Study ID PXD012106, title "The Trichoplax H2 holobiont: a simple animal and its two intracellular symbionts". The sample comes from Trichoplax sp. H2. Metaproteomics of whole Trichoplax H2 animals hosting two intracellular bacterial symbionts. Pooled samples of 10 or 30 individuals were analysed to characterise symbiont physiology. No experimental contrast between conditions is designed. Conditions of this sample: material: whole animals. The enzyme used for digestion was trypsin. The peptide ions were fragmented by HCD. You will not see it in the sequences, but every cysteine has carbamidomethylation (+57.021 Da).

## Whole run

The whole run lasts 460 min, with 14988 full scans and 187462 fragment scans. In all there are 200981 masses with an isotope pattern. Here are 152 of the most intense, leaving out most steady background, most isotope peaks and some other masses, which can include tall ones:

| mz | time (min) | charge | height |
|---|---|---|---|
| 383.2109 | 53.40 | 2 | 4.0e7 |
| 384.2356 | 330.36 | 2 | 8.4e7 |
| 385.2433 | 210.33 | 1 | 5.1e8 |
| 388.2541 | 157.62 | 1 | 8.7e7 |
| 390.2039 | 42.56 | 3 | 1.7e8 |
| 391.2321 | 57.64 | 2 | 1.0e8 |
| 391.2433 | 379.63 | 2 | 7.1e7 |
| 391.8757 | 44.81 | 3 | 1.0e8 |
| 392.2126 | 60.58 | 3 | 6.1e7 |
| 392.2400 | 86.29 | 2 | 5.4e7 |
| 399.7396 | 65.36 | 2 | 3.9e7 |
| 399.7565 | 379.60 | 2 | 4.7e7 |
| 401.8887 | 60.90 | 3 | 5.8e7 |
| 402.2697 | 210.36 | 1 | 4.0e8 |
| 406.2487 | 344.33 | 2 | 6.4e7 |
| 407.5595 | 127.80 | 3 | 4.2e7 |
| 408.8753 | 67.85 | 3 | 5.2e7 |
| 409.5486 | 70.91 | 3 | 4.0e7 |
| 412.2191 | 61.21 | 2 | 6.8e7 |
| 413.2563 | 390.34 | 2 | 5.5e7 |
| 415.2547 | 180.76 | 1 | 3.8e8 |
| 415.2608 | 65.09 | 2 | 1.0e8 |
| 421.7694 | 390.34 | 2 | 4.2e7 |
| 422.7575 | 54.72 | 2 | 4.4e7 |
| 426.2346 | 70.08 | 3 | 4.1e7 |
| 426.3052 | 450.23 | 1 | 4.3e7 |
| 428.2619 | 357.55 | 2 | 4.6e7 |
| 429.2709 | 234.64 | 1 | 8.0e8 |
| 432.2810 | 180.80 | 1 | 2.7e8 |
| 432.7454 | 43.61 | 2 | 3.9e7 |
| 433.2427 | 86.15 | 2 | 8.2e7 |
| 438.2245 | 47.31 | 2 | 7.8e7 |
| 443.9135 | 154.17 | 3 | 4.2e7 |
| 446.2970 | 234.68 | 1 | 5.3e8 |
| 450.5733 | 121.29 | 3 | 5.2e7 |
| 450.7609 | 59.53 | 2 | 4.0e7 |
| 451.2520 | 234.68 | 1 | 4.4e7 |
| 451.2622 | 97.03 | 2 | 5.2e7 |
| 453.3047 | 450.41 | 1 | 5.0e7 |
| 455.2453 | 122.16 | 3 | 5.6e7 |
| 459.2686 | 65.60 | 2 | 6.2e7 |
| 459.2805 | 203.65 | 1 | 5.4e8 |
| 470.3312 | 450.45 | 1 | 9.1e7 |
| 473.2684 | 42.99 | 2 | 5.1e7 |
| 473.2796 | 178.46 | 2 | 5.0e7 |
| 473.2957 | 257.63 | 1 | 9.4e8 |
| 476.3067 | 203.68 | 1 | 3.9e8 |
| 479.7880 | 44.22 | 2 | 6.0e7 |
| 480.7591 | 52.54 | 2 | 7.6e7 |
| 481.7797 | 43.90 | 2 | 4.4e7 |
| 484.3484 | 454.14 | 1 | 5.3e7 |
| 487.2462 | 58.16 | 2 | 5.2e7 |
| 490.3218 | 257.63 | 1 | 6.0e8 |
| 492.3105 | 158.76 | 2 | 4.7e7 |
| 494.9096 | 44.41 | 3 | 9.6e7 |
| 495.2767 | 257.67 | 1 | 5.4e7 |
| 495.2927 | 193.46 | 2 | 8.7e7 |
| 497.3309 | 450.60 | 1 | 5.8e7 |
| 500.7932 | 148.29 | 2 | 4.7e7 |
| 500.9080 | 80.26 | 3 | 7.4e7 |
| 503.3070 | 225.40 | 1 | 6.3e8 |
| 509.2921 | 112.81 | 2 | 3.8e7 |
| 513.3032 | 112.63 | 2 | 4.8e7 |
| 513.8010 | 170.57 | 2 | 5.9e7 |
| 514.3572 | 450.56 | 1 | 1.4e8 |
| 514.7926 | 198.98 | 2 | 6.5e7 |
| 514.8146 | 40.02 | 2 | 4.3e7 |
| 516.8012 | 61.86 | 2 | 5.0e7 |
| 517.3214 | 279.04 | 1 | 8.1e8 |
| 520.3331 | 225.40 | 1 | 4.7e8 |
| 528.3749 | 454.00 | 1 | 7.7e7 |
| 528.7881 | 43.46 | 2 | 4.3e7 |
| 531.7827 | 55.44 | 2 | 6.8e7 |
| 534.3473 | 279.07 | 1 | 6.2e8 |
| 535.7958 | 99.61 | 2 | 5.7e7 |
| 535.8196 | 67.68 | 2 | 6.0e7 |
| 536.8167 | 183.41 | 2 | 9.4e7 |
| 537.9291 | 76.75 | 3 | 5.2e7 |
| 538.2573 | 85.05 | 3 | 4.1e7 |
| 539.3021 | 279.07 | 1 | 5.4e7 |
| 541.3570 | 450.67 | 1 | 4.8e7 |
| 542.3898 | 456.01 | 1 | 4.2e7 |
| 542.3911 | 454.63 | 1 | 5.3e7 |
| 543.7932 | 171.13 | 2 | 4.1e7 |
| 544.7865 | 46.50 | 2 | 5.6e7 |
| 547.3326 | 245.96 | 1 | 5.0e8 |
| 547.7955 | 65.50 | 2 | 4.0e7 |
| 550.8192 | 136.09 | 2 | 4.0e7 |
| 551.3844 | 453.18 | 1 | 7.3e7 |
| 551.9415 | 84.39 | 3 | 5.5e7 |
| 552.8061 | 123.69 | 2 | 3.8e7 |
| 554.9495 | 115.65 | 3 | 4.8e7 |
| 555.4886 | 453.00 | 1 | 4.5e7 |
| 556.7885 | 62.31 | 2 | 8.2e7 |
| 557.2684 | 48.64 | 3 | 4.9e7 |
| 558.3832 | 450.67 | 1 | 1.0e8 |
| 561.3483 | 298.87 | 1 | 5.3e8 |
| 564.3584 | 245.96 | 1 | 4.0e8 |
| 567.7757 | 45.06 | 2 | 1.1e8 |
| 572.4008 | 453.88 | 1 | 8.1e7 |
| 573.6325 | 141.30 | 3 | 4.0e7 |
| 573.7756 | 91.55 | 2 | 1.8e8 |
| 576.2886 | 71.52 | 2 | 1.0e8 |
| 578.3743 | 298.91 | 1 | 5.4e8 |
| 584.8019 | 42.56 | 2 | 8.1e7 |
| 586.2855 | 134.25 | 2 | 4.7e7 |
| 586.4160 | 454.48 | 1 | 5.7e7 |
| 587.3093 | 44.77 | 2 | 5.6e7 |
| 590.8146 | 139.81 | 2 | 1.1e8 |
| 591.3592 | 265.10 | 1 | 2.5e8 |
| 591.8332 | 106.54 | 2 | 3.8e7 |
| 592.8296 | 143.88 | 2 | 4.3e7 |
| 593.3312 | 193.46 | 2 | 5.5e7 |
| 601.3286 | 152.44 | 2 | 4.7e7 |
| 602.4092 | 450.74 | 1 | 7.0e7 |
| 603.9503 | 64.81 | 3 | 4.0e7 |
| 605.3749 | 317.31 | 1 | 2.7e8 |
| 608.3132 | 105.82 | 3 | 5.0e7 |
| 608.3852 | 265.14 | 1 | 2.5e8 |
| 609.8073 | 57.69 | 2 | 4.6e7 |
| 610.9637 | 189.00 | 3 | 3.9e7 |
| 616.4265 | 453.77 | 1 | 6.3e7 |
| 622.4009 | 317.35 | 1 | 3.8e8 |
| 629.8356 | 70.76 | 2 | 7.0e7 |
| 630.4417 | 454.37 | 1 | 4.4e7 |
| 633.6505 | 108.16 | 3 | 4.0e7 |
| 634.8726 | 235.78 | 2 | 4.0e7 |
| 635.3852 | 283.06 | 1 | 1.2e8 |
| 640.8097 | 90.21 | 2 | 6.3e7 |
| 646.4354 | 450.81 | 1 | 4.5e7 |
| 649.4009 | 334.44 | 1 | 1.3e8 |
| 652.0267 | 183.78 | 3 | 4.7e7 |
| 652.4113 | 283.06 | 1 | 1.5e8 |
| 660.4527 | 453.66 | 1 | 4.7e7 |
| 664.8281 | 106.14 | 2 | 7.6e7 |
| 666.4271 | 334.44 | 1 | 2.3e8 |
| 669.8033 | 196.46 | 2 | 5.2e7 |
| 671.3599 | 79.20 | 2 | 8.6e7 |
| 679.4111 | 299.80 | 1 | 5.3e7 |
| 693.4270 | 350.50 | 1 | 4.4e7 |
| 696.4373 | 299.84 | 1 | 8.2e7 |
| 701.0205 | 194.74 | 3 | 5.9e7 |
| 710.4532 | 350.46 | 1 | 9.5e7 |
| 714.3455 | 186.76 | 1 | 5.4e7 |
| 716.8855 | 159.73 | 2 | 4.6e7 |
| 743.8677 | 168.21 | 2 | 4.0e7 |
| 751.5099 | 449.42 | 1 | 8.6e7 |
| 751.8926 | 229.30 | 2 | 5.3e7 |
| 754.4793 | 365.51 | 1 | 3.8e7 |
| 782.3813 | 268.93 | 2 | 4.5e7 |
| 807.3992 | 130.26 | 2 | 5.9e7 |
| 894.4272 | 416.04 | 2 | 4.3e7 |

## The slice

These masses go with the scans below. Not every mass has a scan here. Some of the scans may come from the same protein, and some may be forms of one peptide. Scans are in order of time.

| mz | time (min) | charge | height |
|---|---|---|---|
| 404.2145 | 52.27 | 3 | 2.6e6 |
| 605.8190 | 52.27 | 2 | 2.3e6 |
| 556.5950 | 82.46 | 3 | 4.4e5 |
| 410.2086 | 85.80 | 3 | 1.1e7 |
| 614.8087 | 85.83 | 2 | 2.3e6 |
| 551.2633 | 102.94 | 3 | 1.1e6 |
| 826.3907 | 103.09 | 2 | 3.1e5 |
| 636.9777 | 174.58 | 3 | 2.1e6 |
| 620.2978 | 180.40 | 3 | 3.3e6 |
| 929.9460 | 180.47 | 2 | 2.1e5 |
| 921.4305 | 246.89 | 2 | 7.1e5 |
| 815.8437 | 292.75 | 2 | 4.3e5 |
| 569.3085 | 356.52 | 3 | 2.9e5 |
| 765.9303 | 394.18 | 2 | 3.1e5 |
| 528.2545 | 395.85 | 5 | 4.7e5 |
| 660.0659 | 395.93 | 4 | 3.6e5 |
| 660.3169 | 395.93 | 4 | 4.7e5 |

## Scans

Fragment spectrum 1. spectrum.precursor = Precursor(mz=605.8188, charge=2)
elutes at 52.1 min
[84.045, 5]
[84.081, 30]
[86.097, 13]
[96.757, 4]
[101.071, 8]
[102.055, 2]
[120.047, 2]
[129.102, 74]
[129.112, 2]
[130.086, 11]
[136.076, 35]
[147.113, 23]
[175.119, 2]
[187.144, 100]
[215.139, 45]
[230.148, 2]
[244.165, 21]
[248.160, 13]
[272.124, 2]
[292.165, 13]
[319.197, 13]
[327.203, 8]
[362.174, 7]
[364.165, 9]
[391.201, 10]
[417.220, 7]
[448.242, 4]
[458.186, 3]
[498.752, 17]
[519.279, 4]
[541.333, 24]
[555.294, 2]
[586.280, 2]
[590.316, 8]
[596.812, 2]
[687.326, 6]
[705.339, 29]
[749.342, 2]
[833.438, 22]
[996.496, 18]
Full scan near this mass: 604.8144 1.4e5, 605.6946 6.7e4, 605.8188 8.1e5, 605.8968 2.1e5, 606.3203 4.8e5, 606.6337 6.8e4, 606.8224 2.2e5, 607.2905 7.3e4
Proposed sequence: TLYKDAAEATK (0.99)
Assigned peaks: 84.05 -> imm E-H2O, 84.08 -> imm K-NH3, 86.10 -> imm L/I, 102.06 -> imm E, 129.10 -> y1-H2O, 130.09 -> y1-NH3, 136.08 -> imm Y, 147.11 -> y1, 187.14 -> a2, 215.14 -> b2, 230.15 -> y2-H2O, 248.16 -> y2, 272.12 -> internal AAE, 292.17 -> internal YK, 319.20 -> y3, 417.22 -> y8²⁺, 448.24 -> y4, 498.75 -> y9²⁺, 519.28 -> y5, 555.29 -> y10²⁺, 590.32 -> y6, 596.81 -> precursor-H2O²⁺, 687.33 -> y7-H2O, 705.34 -> y7, 833.44 -> y8, 996.50 -> y9

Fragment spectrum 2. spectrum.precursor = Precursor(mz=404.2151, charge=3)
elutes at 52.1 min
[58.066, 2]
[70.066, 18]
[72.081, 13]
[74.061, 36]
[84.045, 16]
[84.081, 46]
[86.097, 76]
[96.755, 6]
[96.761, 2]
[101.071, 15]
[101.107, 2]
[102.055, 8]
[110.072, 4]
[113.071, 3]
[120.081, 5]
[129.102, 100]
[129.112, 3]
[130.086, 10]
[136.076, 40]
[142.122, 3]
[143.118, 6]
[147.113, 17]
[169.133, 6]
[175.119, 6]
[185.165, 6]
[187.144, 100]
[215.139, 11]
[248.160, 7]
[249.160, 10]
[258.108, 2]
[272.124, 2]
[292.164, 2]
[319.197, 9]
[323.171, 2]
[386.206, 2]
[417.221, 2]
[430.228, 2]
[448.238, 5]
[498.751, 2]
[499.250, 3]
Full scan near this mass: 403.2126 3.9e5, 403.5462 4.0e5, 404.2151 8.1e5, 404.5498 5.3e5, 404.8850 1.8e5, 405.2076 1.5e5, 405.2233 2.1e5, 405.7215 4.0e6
The same neutral mass as scan 1, in a different charge state and at about the same time. Recurring here: scan 1's b2, y1, y2, y3, y4, y8²⁺ and y9²⁺.
Proposed sequence: TLYKDAAEATK (0.99)
Assigned peaks: 74.06 -> y1²⁺, 84.05 -> imm E-H2O, 84.08 -> imm K-NH3, 86.10 -> imm L/I, 101.11 -> imm K, 102.06 -> imm E, 129.10 -> y1-H2O, 130.09 -> y1-NH3, 136.08 -> imm Y, 147.11 -> y1, 187.14 -> a2, 215.14 -> b2, 248.16 -> y2, 258.11 -> internal DAA, 272.12 -> internal AAE, 292.16 -> internal YK, 319.20 -> y3, 386.21 -> internal KDAA, 417.22 -> y8²⁺, 430.23 -> y4-H2O, 448.24 -> y4, 498.75 -> y9²⁺

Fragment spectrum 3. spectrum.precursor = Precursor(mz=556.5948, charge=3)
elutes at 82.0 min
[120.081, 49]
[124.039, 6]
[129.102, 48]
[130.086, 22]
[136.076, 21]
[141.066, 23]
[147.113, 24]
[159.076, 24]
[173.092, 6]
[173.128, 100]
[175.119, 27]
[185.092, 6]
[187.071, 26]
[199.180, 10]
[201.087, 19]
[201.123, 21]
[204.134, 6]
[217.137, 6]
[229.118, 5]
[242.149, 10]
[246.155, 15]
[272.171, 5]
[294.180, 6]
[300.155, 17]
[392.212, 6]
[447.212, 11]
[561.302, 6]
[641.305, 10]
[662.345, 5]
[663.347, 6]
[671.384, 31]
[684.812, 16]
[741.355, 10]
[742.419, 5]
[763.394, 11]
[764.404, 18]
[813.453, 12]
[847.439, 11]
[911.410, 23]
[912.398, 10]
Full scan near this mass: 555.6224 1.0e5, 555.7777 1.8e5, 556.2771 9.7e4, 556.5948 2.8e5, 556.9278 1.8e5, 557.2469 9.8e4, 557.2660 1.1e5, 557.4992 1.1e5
Proposed sequence: GELSNTGHSFM[Oxidation]VSTGK (0.90)
Assigned peaks: 120.08 -> imm F, 129.10 -> y1-H2O, 130.09 -> y1-NH3, 147.11 -> y1, 159.08 -> a2, 187.07 -> b2, 204.13 -> y2, 300.16 -> b3, 392.21 -> y4, 641.31 -> y12²⁺, 684.81 -> y13²⁺, 741.36 -> y14²⁺

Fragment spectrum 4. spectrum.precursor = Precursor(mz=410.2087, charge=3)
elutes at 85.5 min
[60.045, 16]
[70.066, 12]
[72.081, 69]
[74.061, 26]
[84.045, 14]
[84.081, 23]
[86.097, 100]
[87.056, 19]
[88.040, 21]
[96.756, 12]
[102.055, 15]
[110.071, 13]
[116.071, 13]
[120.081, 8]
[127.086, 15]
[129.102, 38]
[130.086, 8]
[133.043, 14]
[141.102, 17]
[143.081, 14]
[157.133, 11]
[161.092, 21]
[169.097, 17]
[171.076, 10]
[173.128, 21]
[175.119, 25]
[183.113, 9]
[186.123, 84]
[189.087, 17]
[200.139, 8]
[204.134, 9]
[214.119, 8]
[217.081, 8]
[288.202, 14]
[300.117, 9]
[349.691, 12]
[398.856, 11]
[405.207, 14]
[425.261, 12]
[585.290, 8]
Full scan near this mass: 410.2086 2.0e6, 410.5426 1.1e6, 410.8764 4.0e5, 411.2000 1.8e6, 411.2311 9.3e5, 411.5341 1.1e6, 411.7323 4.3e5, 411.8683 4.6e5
Proposed sequence: NVTSELCHIR (0.99)
Assigned peaks: 60.05 -> imm S, 72.08 -> imm V, 74.06 -> imm T, 84.05 -> imm E-H2O, 86.10 -> imm L/I, 87.06 -> a1, 102.06 -> imm E, 110.07 -> imm H, 133.04 -> imm C(cam), 161.09 -> internal TS-CO, 171.08 -> internal TS-H2O, 175.12 -> y1, 186.12 -> a2, 189.09 -> internal TS, 214.12 -> b2, 217.08 -> internal SE, 288.20 -> y2, 349.69 -> y5²⁺, 405.21 -> y6-H2O²⁺, 425.26 -> y3, 585.29 -> y4

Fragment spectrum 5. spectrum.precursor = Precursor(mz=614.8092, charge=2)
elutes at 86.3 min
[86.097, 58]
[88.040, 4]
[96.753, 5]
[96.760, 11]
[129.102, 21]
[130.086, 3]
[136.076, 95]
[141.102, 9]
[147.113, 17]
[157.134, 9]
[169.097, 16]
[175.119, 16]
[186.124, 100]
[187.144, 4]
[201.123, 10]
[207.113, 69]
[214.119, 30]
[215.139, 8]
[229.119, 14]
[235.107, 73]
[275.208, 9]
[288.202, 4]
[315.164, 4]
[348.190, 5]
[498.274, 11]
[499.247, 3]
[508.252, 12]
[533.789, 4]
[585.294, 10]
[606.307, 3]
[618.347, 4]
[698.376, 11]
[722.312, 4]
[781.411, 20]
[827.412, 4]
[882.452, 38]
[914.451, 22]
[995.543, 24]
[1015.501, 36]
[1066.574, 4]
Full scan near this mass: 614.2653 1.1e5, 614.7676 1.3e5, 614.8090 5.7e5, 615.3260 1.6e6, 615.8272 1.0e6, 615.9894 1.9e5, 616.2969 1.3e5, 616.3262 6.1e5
The same neutral mass as scan 4, in a different charge state. Shared peaks include that scan's b2, y1, y2 and y4.
Proposed sequence: NVTSELCHIR (0.99)
Assigned peaks: 86.10 -> imm L/I, 175.12 -> y1, 186.12 -> a2, 214.12 -> b2, 288.20 -> y2, 315.16 -> b3, 499.25 -> y8-H2O²⁺, 508.25 -> y8²⁺, 585.29 -> y4, 698.38 -> y5, 827.41 -> y6, 914.45 -> y7, 1015.50 -> y8
Apparently also in the isolation window: YALTYDEVKK [z=2] - 147.11 -> y1, 235.11 -> b2, 275.21 -> y2, 348.19 -> b3, 618.35 -> y5, 781.41 -> y6, 882.45 -> y7, 995.54 -> y8, 1066.57 -> y9

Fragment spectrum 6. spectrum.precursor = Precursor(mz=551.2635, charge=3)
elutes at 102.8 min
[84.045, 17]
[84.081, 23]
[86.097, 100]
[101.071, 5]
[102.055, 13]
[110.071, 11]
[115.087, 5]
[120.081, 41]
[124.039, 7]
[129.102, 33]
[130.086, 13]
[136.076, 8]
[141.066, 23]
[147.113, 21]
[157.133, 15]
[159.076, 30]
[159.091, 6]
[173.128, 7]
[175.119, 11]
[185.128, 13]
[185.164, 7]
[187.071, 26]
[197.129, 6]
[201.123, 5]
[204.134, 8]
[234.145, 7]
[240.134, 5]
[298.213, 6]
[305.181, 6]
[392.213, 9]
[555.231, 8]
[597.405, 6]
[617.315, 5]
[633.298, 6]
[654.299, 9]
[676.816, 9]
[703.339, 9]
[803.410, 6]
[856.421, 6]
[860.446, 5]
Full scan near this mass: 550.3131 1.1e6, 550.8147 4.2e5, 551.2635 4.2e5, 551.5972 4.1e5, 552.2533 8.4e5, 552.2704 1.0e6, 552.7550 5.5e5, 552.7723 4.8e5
Against scan 3, the neutral mass is about 15.99 Da lighter. The peaks in common include that scan's b2, y1, y2 and y4. Moved by the same mass, divided by the ion's charge: scan 3's y12²⁺ to 633.30, y13²⁺ to 676.82.
Proposed sequence: GELSNTGHSFMVSTGK (0.99)
Assigned peaks: 84.05 -> imm E-H2O, 84.08 -> imm K-NH3, 86.10 -> imm L/I, 102.06 -> imm E, 110.07 -> imm H, 120.08 -> imm F, 129.10 -> y1-H2O, 130.09 -> y1-NH3, 147.11 -> y1, 159.08 -> a2, 173.13 -> internal LS-CO, 187.07 -> b2, 201.12 -> internal LS, 204.13 -> y2, 305.18 -> y3, 392.21 -> y4, 633.30 -> y12²⁺, 676.82 -> y13²⁺, 856.42 -> y8

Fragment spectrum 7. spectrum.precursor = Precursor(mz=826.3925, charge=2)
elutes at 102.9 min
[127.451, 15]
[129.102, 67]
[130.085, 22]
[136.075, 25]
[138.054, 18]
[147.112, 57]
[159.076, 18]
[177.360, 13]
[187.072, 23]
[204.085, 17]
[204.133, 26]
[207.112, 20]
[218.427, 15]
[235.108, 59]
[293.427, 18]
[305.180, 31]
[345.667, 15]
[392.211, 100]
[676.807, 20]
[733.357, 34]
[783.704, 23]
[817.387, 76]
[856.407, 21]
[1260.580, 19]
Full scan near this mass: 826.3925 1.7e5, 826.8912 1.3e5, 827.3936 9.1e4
Same neutral mass as scan 6, at another charge and at about the same time. Shared peaks include that scan's b2, y1, y2, y3, y4, y8 and y13²⁺.
Proposed sequence: GELSNTGHSFMVSTGK (0.90)
Assigned peaks: 129.10 -> y1-H2O, 130.09 -> y1-NH3, 147.11 -> y1, 159.08 -> a2, 187.07 -> b2, 204.13 -> y2, 207.11 -> internal SF-CO, 235.11 -> internal SF, 305.18 -> y3, 392.21 -> y4, 676.81 -> y13²⁺, 733.36 -> y14²⁺, 817.39 -> precursor-H2O²⁺, 856.41 -> y8, 1260.58 -> b12

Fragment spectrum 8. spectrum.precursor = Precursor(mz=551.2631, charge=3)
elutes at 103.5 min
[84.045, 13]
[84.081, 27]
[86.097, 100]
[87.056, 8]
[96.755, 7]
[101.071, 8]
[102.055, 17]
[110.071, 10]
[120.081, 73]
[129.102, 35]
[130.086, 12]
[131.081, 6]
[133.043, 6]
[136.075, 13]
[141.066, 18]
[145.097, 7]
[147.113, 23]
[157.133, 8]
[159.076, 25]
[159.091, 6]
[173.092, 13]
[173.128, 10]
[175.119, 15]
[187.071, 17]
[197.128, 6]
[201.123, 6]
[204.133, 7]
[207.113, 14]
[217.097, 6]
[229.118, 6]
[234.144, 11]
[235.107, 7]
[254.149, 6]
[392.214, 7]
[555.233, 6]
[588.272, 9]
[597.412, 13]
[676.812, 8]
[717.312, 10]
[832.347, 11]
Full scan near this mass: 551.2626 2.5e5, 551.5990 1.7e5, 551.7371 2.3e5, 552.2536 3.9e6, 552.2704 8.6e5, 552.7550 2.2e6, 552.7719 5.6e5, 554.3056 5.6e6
The same precursor as scan 6. Shared peaks include that scan's b2, y1, y2, y4 and y13²⁺.
Proposed sequence: GELSNTGHSFMVSTGK (0.90)
Assigned peaks: 84.05 -> imm E-H2O, 84.08 -> imm K-NH3, 86.10 -> imm L/I, 87.06 -> imm N, 102.06 -> imm E, 110.07 -> imm H, 120.08 -> imm F, 129.10 -> y1-H2O, 130.09 -> y1-NH3, 147.11 -> y1, 159.08 -> a2, 173.13 -> internal LS-CO, 187.07 -> b2, 201.12 -> internal LS, 204.13 -> y2, 207.11 -> internal SF-CO, 217.10 -> internal SF-H2O, 235.11 -> internal SF, 392.21 -> y4, 676.81 -> y13²⁺

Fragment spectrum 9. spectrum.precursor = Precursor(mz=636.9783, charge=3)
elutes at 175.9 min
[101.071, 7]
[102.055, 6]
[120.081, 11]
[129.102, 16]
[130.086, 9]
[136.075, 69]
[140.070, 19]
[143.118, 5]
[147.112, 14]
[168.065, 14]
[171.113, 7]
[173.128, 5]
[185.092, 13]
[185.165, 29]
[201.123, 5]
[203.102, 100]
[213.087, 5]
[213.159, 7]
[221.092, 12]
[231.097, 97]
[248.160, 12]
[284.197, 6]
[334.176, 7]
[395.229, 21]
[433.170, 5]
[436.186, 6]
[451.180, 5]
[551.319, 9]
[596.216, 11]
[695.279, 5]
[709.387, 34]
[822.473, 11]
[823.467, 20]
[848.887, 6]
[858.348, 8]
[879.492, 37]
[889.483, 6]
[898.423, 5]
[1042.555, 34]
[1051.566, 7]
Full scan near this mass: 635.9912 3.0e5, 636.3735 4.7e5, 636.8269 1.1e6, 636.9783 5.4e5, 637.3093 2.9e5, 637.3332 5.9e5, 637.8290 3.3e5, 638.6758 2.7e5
Proposed sequence: LVERPLDIDYVCCEK (0.99)
Assigned peaks: 102.06 -> imm E, 129.10 -> y1-H2O, 130.09 -> y1-NH3, 136.08 -> imm Y, 147.11 -> y1, 185.17 -> a2, 213.16 -> b2, 436.19 -> y3, 596.22 -> y4, 695.28 -> y5, 823.47 -> b7, 848.89 -> y13²⁺, 858.35 -> y6, 898.42 -> y14²⁺
Apparently also in the isolation window: TEYGLASGVFTK [z=2] - 231.10 -> b2, 248.16 -> y2, 395.23 -> y3, 451.18 -> b4, 551.32 -> y5, 709.39 -> y7, 822.47 -> y8, 879.49 -> y9, 1042.56 -> y10

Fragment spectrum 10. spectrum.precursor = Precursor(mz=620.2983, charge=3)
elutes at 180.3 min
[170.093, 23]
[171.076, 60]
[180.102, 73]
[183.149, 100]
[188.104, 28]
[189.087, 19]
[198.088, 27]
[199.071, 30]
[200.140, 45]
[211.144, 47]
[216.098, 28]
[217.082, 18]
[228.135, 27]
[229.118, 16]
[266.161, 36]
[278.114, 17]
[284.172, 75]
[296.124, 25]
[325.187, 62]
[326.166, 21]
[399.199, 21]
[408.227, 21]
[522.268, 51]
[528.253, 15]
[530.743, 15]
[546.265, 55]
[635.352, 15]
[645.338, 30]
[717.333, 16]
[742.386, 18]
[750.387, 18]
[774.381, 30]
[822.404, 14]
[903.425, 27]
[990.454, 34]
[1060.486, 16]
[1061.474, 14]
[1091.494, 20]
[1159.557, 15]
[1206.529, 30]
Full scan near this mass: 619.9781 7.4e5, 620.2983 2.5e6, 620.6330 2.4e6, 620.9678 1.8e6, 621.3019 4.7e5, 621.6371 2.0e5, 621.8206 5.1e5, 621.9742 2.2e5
Proposed sequence: QSPINLDTSEEVFDHK (0.99)
Assigned peaks: 171.08 -> internal TS-H2O, 183.15 -> internal PI-CO, 188.10 -> a2, 189.09 -> internal TS, 198.09 -> b2-H2O, 199.07 -> b2-NH3, 200.14 -> internal IN-CO, 211.14 -> internal PI, 216.10 -> b2, 217.08 -> internal DT, 228.14 -> internal IN, 229.12 -> internal LD, 266.16 -> y2-H2O, 284.17 -> y2, 296.12 -> b3-NH3, 325.19 -> internal PIN, 399.20 -> y3, 408.23 -> b4-H2O, 522.27 -> b5-H2O, 528.25 -> y4-H2O, 546.27 -> y4, 635.35 -> b6-H2O, 645.34 -> y5, 717.33 -> y12²⁺, 750.39 -> b7-H2O, 774.38 -> y6, 822.40 -> y14²⁺, 903.43 -> y7, 990.45 -> y8, 1091.49 -> y9, 1206.53 -> y10

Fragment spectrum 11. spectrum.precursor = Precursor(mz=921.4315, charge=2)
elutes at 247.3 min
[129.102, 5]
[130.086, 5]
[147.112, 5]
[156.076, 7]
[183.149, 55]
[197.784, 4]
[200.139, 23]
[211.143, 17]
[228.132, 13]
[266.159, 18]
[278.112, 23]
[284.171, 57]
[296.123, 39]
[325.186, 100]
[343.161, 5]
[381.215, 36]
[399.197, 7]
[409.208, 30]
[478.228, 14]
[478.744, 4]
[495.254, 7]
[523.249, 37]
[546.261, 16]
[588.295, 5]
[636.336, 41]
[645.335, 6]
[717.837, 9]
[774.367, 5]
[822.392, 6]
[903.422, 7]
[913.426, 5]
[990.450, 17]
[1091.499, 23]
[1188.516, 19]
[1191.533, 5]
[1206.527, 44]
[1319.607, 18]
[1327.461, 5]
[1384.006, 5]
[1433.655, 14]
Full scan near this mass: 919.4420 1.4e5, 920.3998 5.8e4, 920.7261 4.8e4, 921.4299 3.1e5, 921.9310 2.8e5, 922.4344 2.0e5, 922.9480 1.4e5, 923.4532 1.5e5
Compared with scan 10, this peptide measures about 17.02 Da lighter. The peaks in common include that scan's y4, y5, y6, y7, y8, y9, y10 and y14²⁺.
Proposed sequence: [Gln->pyro-Glu]-QSPINLDTSEEVFDHK (0.99)
Assigned peaks: 129.10 -> y1-H2O, 130.09 -> y1-NH3, 147.11 -> y1, 183.15 -> internal PI-CO, 200.14 -> internal IN-CO, 211.14 -> internal PI, 228.13 -> internal IN, 266.16 -> y2-H2O, 278.11 -> b3-H2O, 284.17 -> y2, 296.12 -> b3, 325.19 -> internal PIN, 343.16 -> internal NLD, 381.22 -> a4, 399.20 -> y3, 409.21 -> b4, 495.25 -> a5, 523.25 -> b5, 546.26 -> y4, 636.34 -> b6, 645.34 -> y5, 774.37 -> y6, 822.39 -> y14²⁺, 903.42 -> y7, 990.45 -> y8, 1091.50 -> y9, 1188.52 -> y10-H2O, 1206.53 -> y10, 1319.61 -> y11, 1433.66 -> y12

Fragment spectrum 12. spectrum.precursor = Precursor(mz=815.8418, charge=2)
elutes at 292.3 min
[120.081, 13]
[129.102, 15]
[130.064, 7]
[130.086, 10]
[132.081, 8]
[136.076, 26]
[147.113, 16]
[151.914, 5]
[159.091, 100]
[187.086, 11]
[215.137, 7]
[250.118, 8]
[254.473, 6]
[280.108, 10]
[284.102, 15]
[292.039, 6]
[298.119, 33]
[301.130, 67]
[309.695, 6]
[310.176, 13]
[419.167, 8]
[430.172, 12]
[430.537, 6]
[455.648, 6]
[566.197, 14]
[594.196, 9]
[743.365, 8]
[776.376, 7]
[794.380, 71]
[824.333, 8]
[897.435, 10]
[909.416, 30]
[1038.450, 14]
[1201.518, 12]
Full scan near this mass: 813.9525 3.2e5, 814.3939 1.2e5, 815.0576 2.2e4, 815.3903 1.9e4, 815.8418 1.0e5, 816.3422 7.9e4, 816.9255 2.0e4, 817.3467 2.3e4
Proposed sequence: [Acetyl]-SWNYEDPNSWYK (0.99)
Assigned peaks: 129.10 -> y1-H2O, 130.09 -> y1-NH3, 136.08 -> imm Y, 147.11 -> y1, 159.09 -> imm W, 298.12 -> b2-H2O, 301.13 -> internal WN, 310.18 -> y2, 430.17 -> b3, 776.38 -> y6-H2O, 794.38 -> y6, 909.42 -> y7, 1038.45 -> y8, 1201.52 -> y9

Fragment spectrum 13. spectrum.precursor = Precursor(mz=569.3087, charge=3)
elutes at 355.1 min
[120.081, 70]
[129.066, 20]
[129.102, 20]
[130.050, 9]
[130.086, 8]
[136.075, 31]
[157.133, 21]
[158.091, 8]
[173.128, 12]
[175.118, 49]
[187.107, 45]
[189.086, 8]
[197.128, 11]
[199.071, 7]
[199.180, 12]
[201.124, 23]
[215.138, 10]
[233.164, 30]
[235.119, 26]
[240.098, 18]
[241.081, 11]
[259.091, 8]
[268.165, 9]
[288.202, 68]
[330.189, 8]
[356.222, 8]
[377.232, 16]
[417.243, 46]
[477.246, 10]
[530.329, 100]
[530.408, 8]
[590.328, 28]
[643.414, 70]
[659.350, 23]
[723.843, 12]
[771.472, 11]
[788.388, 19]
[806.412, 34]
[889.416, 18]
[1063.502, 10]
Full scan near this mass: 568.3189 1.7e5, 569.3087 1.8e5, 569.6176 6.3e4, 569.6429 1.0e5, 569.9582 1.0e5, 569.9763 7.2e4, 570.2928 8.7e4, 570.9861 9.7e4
Proposed sequence: HPIEISEEQLLEIR (0.99)
Assigned peaks: 158.09 -> y1-NH3, 173.13 -> internal IS-CO, 175.12 -> y1, 201.12 -> internal IS, 235.12 -> b2, 241.08 -> internal EE-H2O, 259.09 -> internal EE, 288.20 -> y2, 330.19 -> b3-H2O, 377.23 -> y6-H2O²⁺, 417.24 -> y3, 477.25 -> b4, 530.33 -> y4, 590.33 -> b5, 643.41 -> y5, 659.35 -> b6-H2O, 771.47 -> y6, 788.39 -> b7-H2O, 806.41 -> b7, 1063.50 -> b9

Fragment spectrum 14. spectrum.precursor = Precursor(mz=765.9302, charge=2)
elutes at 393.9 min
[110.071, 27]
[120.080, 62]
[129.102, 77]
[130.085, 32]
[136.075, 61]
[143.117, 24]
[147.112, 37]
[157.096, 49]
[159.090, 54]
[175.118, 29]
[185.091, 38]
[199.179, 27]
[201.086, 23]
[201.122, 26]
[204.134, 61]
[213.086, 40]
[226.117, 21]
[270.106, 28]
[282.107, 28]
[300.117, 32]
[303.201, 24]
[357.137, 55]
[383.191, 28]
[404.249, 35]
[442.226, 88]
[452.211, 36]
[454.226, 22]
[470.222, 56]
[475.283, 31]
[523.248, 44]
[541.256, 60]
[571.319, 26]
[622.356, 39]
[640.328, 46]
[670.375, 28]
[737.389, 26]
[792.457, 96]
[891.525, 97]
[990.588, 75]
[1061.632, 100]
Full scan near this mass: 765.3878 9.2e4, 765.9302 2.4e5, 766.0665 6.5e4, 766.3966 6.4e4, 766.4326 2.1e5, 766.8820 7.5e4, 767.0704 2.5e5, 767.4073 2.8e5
Proposed sequence: SPDGLAVVGIFATVGK (0.99)
Assigned peaks: 120.08 -> imm F, 129.10 -> y1-H2O, 130.09 -> y1-NH3, 147.11 -> y1, 157.10 -> a2, 185.09 -> b2, 201.12 -> internal TV, 204.13 -> y2, 213.09 -> internal PD, 270.11 -> internal PDG, 282.11 -> b3-H2O, 300.12 -> b3, 303.20 -> y3, 357.14 -> b4, 383.19 -> internal PDGL, 404.25 -> y4, 442.23 -> a5, 452.21 -> b5-H2O, 454.23 -> internal PDGLA, 470.22 -> b5, 475.28 -> y5, 523.25 -> b6-H2O, 541.26 -> b6, 622.36 -> y6, 640.33 -> b7, 792.46 -> y8, 891.53 -> y9, 990.59 -> y10, 1061.63 -> y11

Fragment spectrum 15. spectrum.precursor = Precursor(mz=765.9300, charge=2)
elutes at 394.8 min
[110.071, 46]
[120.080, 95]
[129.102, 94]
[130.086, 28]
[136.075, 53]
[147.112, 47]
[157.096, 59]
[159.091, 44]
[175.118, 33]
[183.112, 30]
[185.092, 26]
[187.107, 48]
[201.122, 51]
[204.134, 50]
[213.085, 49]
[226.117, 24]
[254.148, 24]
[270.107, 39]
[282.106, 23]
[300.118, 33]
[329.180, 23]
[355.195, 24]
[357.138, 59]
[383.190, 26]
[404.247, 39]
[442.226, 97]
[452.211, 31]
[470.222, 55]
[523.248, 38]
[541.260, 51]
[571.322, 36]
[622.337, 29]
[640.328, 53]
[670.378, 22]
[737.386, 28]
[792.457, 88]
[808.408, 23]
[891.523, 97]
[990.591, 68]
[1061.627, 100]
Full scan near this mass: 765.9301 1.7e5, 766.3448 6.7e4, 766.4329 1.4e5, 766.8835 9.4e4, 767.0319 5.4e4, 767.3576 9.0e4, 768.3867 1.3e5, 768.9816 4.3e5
Same precursor as scan 14. Recurring here: scan 14's b7, y1, y2, y4, y8, y9, y10 and y11.
Proposed sequence: SPDGLAVVGIFATVGK (0.99)
Assigned peaks: 120.08 -> imm F, 129.10 -> y1-H2O, 130.09 -> y1-NH3, 147.11 -> y1, 157.10 -> a2, 183.11 -> internal TV-H2O, 185.09 -> b2, 187.11 -> y2-NH3, 201.12 -> internal TV, 204.13 -> y2, 213.09 -> internal PD, 270.11 -> internal PDG, 282.11 -> b3-H2O, 300.12 -> b3, 329.18 -> internal ATVG, 357.14 -> b4, 383.19 -> internal PDGL, 404.25 -> y4, 442.23 -> a5, 452.21 -> b5-H2O, 470.22 -> b5, 523.25 -> b6-H2O, 541.26 -> b6, 640.33 -> b7, 792.46 -> y8, 891.52 -> y9, 990.59 -> y10, 1061.63 -> y11

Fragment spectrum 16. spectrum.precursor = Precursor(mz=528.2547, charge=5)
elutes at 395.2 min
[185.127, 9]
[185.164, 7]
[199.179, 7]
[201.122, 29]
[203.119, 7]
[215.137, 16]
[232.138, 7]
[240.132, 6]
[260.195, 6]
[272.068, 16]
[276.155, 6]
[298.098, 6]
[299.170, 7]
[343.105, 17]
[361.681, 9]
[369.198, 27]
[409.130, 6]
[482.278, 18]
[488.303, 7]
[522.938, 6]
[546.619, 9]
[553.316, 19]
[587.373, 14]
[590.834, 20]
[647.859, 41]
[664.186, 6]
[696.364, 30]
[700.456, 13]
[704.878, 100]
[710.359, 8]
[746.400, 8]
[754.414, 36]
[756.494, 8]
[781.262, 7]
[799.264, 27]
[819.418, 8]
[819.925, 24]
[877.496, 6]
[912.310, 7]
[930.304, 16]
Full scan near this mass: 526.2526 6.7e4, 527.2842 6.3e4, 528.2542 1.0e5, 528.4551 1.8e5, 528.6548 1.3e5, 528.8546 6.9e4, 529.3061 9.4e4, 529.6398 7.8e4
Proposed sequence: SLECHEGGEMVNNFRPVQALHGR (0.99)
Assigned peaks: 185.13 -> internal AL, 201.12 -> b2, 232.14 -> y2, 299.17 -> internal VQA, 369.20 -> y3, 482.28 -> y4, 553.32 -> y5, 590.83 -> y10²⁺, 647.86 -> y11²⁺, 696.36 -> y12-NH3²⁺, 704.88 -> y12²⁺, 754.41 -> y13²⁺, 819.93 -> y14²⁺, 877.50 -> y8

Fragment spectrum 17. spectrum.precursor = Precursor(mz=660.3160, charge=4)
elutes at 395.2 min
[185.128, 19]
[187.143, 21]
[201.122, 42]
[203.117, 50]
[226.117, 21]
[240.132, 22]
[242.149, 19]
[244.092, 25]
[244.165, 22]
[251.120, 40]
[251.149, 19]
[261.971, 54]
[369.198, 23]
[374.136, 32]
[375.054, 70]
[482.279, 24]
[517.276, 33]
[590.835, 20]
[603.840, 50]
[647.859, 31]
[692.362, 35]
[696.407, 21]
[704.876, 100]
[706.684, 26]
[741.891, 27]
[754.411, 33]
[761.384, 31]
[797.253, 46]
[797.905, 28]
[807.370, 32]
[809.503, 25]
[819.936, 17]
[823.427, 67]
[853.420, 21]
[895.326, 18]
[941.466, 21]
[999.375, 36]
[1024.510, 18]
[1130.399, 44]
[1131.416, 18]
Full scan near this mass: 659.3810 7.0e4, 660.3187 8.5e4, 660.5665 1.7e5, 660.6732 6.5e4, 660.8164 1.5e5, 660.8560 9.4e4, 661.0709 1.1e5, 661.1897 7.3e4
Proposed sequence: SLECHEGGEMVNNFRPVQALHGR picked at isotope +1 (0.90)
Assigned peaks: 201.12 -> b2, 244.09 -> internal EGG, 369.20 -> y3, 482.28 -> y4, 590.84 -> y10²⁺, 647.86 -> y11²⁺, 704.88 -> y12²⁺, 754.41 -> y13²⁺, 819.94 -> y14²⁺, 941.47 -> y17²⁺, 999.38 -> b9, 1130.40 -> b10

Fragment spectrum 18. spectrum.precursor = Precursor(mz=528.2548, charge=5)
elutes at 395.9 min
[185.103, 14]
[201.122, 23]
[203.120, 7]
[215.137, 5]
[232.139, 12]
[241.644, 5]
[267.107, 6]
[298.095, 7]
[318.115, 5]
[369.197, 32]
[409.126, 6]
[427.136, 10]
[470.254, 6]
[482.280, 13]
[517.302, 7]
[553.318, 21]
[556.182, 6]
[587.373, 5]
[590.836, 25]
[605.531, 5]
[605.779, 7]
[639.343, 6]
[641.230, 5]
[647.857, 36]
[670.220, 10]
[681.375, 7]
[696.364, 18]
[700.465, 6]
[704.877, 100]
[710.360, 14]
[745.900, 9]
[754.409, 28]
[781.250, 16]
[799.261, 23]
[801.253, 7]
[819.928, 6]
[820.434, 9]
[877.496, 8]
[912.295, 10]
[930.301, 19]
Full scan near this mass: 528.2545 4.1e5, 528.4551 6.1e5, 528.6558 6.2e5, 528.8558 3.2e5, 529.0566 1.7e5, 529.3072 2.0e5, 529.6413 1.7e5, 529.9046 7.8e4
Same precursor as scan 16. The peaks in common include that scan's y4, y5, y8, y10²⁺, y11²⁺, y12²⁺, y13²⁺ and y14²⁺.
Proposed sequence: SLECHEGGEMVNNFRPVQALHGR (0.99)
Assigned peaks: 185.10 -> y3²⁺, 201.12 -> b2, 232.14 -> y2, 241.64 -> y4²⁺, 267.11 -> internal HE, 298.10 -> internal CH, 369.20 -> y3, 409.13 -> internal ECH-H2O, 427.14 -> internal ECH, 470.25 -> y12³⁺, 482.28 -> y4, 517.30 -> y9²⁺, 553.32 -> y5, 556.18 -> internal ECHE, 590.84 -> y10²⁺, 639.34 -> y11-NH3²⁺, 647.86 -> y11²⁺, 681.38 -> y6, 696.36 -> y12-NH3²⁺, 704.88 -> y12²⁺, 745.90 -> y13-NH3²⁺, 754.41 -> y13²⁺, 819.93 -> y14²⁺, 820.43 -> y14²⁺ iso1, 877.50 -> y8

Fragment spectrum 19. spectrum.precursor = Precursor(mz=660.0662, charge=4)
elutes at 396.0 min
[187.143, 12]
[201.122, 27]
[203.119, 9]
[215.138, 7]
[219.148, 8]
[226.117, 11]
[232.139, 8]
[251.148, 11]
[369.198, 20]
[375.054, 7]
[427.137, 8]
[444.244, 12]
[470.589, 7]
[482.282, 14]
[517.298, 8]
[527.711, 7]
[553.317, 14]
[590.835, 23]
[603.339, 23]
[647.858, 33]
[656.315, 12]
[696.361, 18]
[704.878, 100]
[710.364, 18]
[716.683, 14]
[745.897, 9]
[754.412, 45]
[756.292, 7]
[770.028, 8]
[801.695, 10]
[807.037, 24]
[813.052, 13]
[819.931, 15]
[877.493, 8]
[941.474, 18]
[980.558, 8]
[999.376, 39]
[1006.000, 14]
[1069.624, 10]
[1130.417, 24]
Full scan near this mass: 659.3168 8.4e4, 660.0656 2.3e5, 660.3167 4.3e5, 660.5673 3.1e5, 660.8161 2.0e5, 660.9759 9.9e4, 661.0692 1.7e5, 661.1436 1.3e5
The same neutral mass as scan 16, in a different charge state. The peaks in common include scan 16's y4, y5, y8, y10²⁺, y11²⁺, y12²⁺, y13²⁺ and y14²⁺.
Proposed sequence: SLECHEGGEMVNNFRPVQALHGR (0.99)
Assigned peaks: 201.12 -> b2, 232.14 -> y2, 251.15 -> internal LH, 369.20 -> y3, 427.14 -> internal ECH, 482.28 -> y4, 517.30 -> y9²⁺, 553.32 -> y5, 590.84 -> y10²⁺, 647.86 -> y11²⁺, 696.36 -> y12-NH3²⁺, 704.88 -> y12²⁺, 716.68 -> y19³⁺, 745.90 -> y13-NH3²⁺, 754.41 -> y13²⁺, 756.29 -> b6, 770.03 -> y20³⁺, 819.93 -> y14²⁺, 877.49 -> y8, 941.47 -> y17²⁺, 999.38 -> b9, 1006.00 -> y18²⁺, 1130.42 -> b10

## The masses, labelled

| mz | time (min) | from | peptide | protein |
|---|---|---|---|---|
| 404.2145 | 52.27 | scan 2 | TLYKDAAEATK | Carbonic anhydrase (B3RXW0) |
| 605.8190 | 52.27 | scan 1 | TLYKDAAEATK | Carbonic anhydrase (B3RXW0) |
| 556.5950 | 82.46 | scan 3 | GELSNTGHSFM[Oxidation]VSTGK | Carbonic anhydrase (B3RXW0) |
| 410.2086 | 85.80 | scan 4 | NVTSELCHIR | Carbonic anhydrase (B3RXW0) |
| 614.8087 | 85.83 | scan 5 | NVTSELCHIR | Carbonic anhydrase (B3RXW0) |
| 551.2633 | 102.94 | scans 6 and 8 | GELSNTGHSFMVSTGK | Carbonic anhydrase (B3RXW0) |
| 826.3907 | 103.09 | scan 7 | GELSNTGHSFMVSTGK | Carbonic anhydrase (B3RXW0) |
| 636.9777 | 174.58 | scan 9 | LVERPLDIDYVCCEK | Carbonic anhydrase (B3RXW0) |
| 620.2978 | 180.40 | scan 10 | QSPINLDTSEEVFDHK | Carbonic anhydrase (B3RXW0) |
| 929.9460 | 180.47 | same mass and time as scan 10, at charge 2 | QSPINLDTSEEVFDHK | Carbonic anhydrase (B3RXW0) |
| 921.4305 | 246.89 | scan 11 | [Gln->pyro-Glu]-QSPINLDTSEEVFDHK | Carbonic anhydrase (B3RXW0) |
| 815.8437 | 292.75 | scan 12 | [Acetyl]-SWNYEDPNSWYK | Carbonic anhydrase (B3RXW0) |
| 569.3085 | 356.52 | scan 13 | HPIEISEEQLLEIR | Carbonic anhydrase (B3RXW0) |
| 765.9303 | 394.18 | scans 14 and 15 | SPDGLAVVGIFATVGK | Carbonic anhydrase (B3RXW0) |
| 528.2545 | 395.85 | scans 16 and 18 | SLECHEGGEMVNNFRPVQALHGR | Carbonic anhydrase (B3RXW0) |
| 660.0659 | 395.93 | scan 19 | SLECHEGGEMVNNFRPVQALHGR | Carbonic anhydrase (B3RXW0) |
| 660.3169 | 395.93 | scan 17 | SLECHEGGEMVNNFRPVQALHGR picked at isotope +1 | Carbonic anhydrase (B3RXW0) |

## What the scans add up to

- Scans 1, 2, 3, 4, 5, 6, 7, 8, 9, 10, 11, 12, 13, 14, 15, 16, 17, 18 and 19: 9 peptides of Carbonic anhydrase (TRIADDRAFT_63940, B3RXW0, Trichoplax adhaerens). These scans cover residues 2-13, 23-69, 121-147, 154-163 and 213-249 of its 256 residues.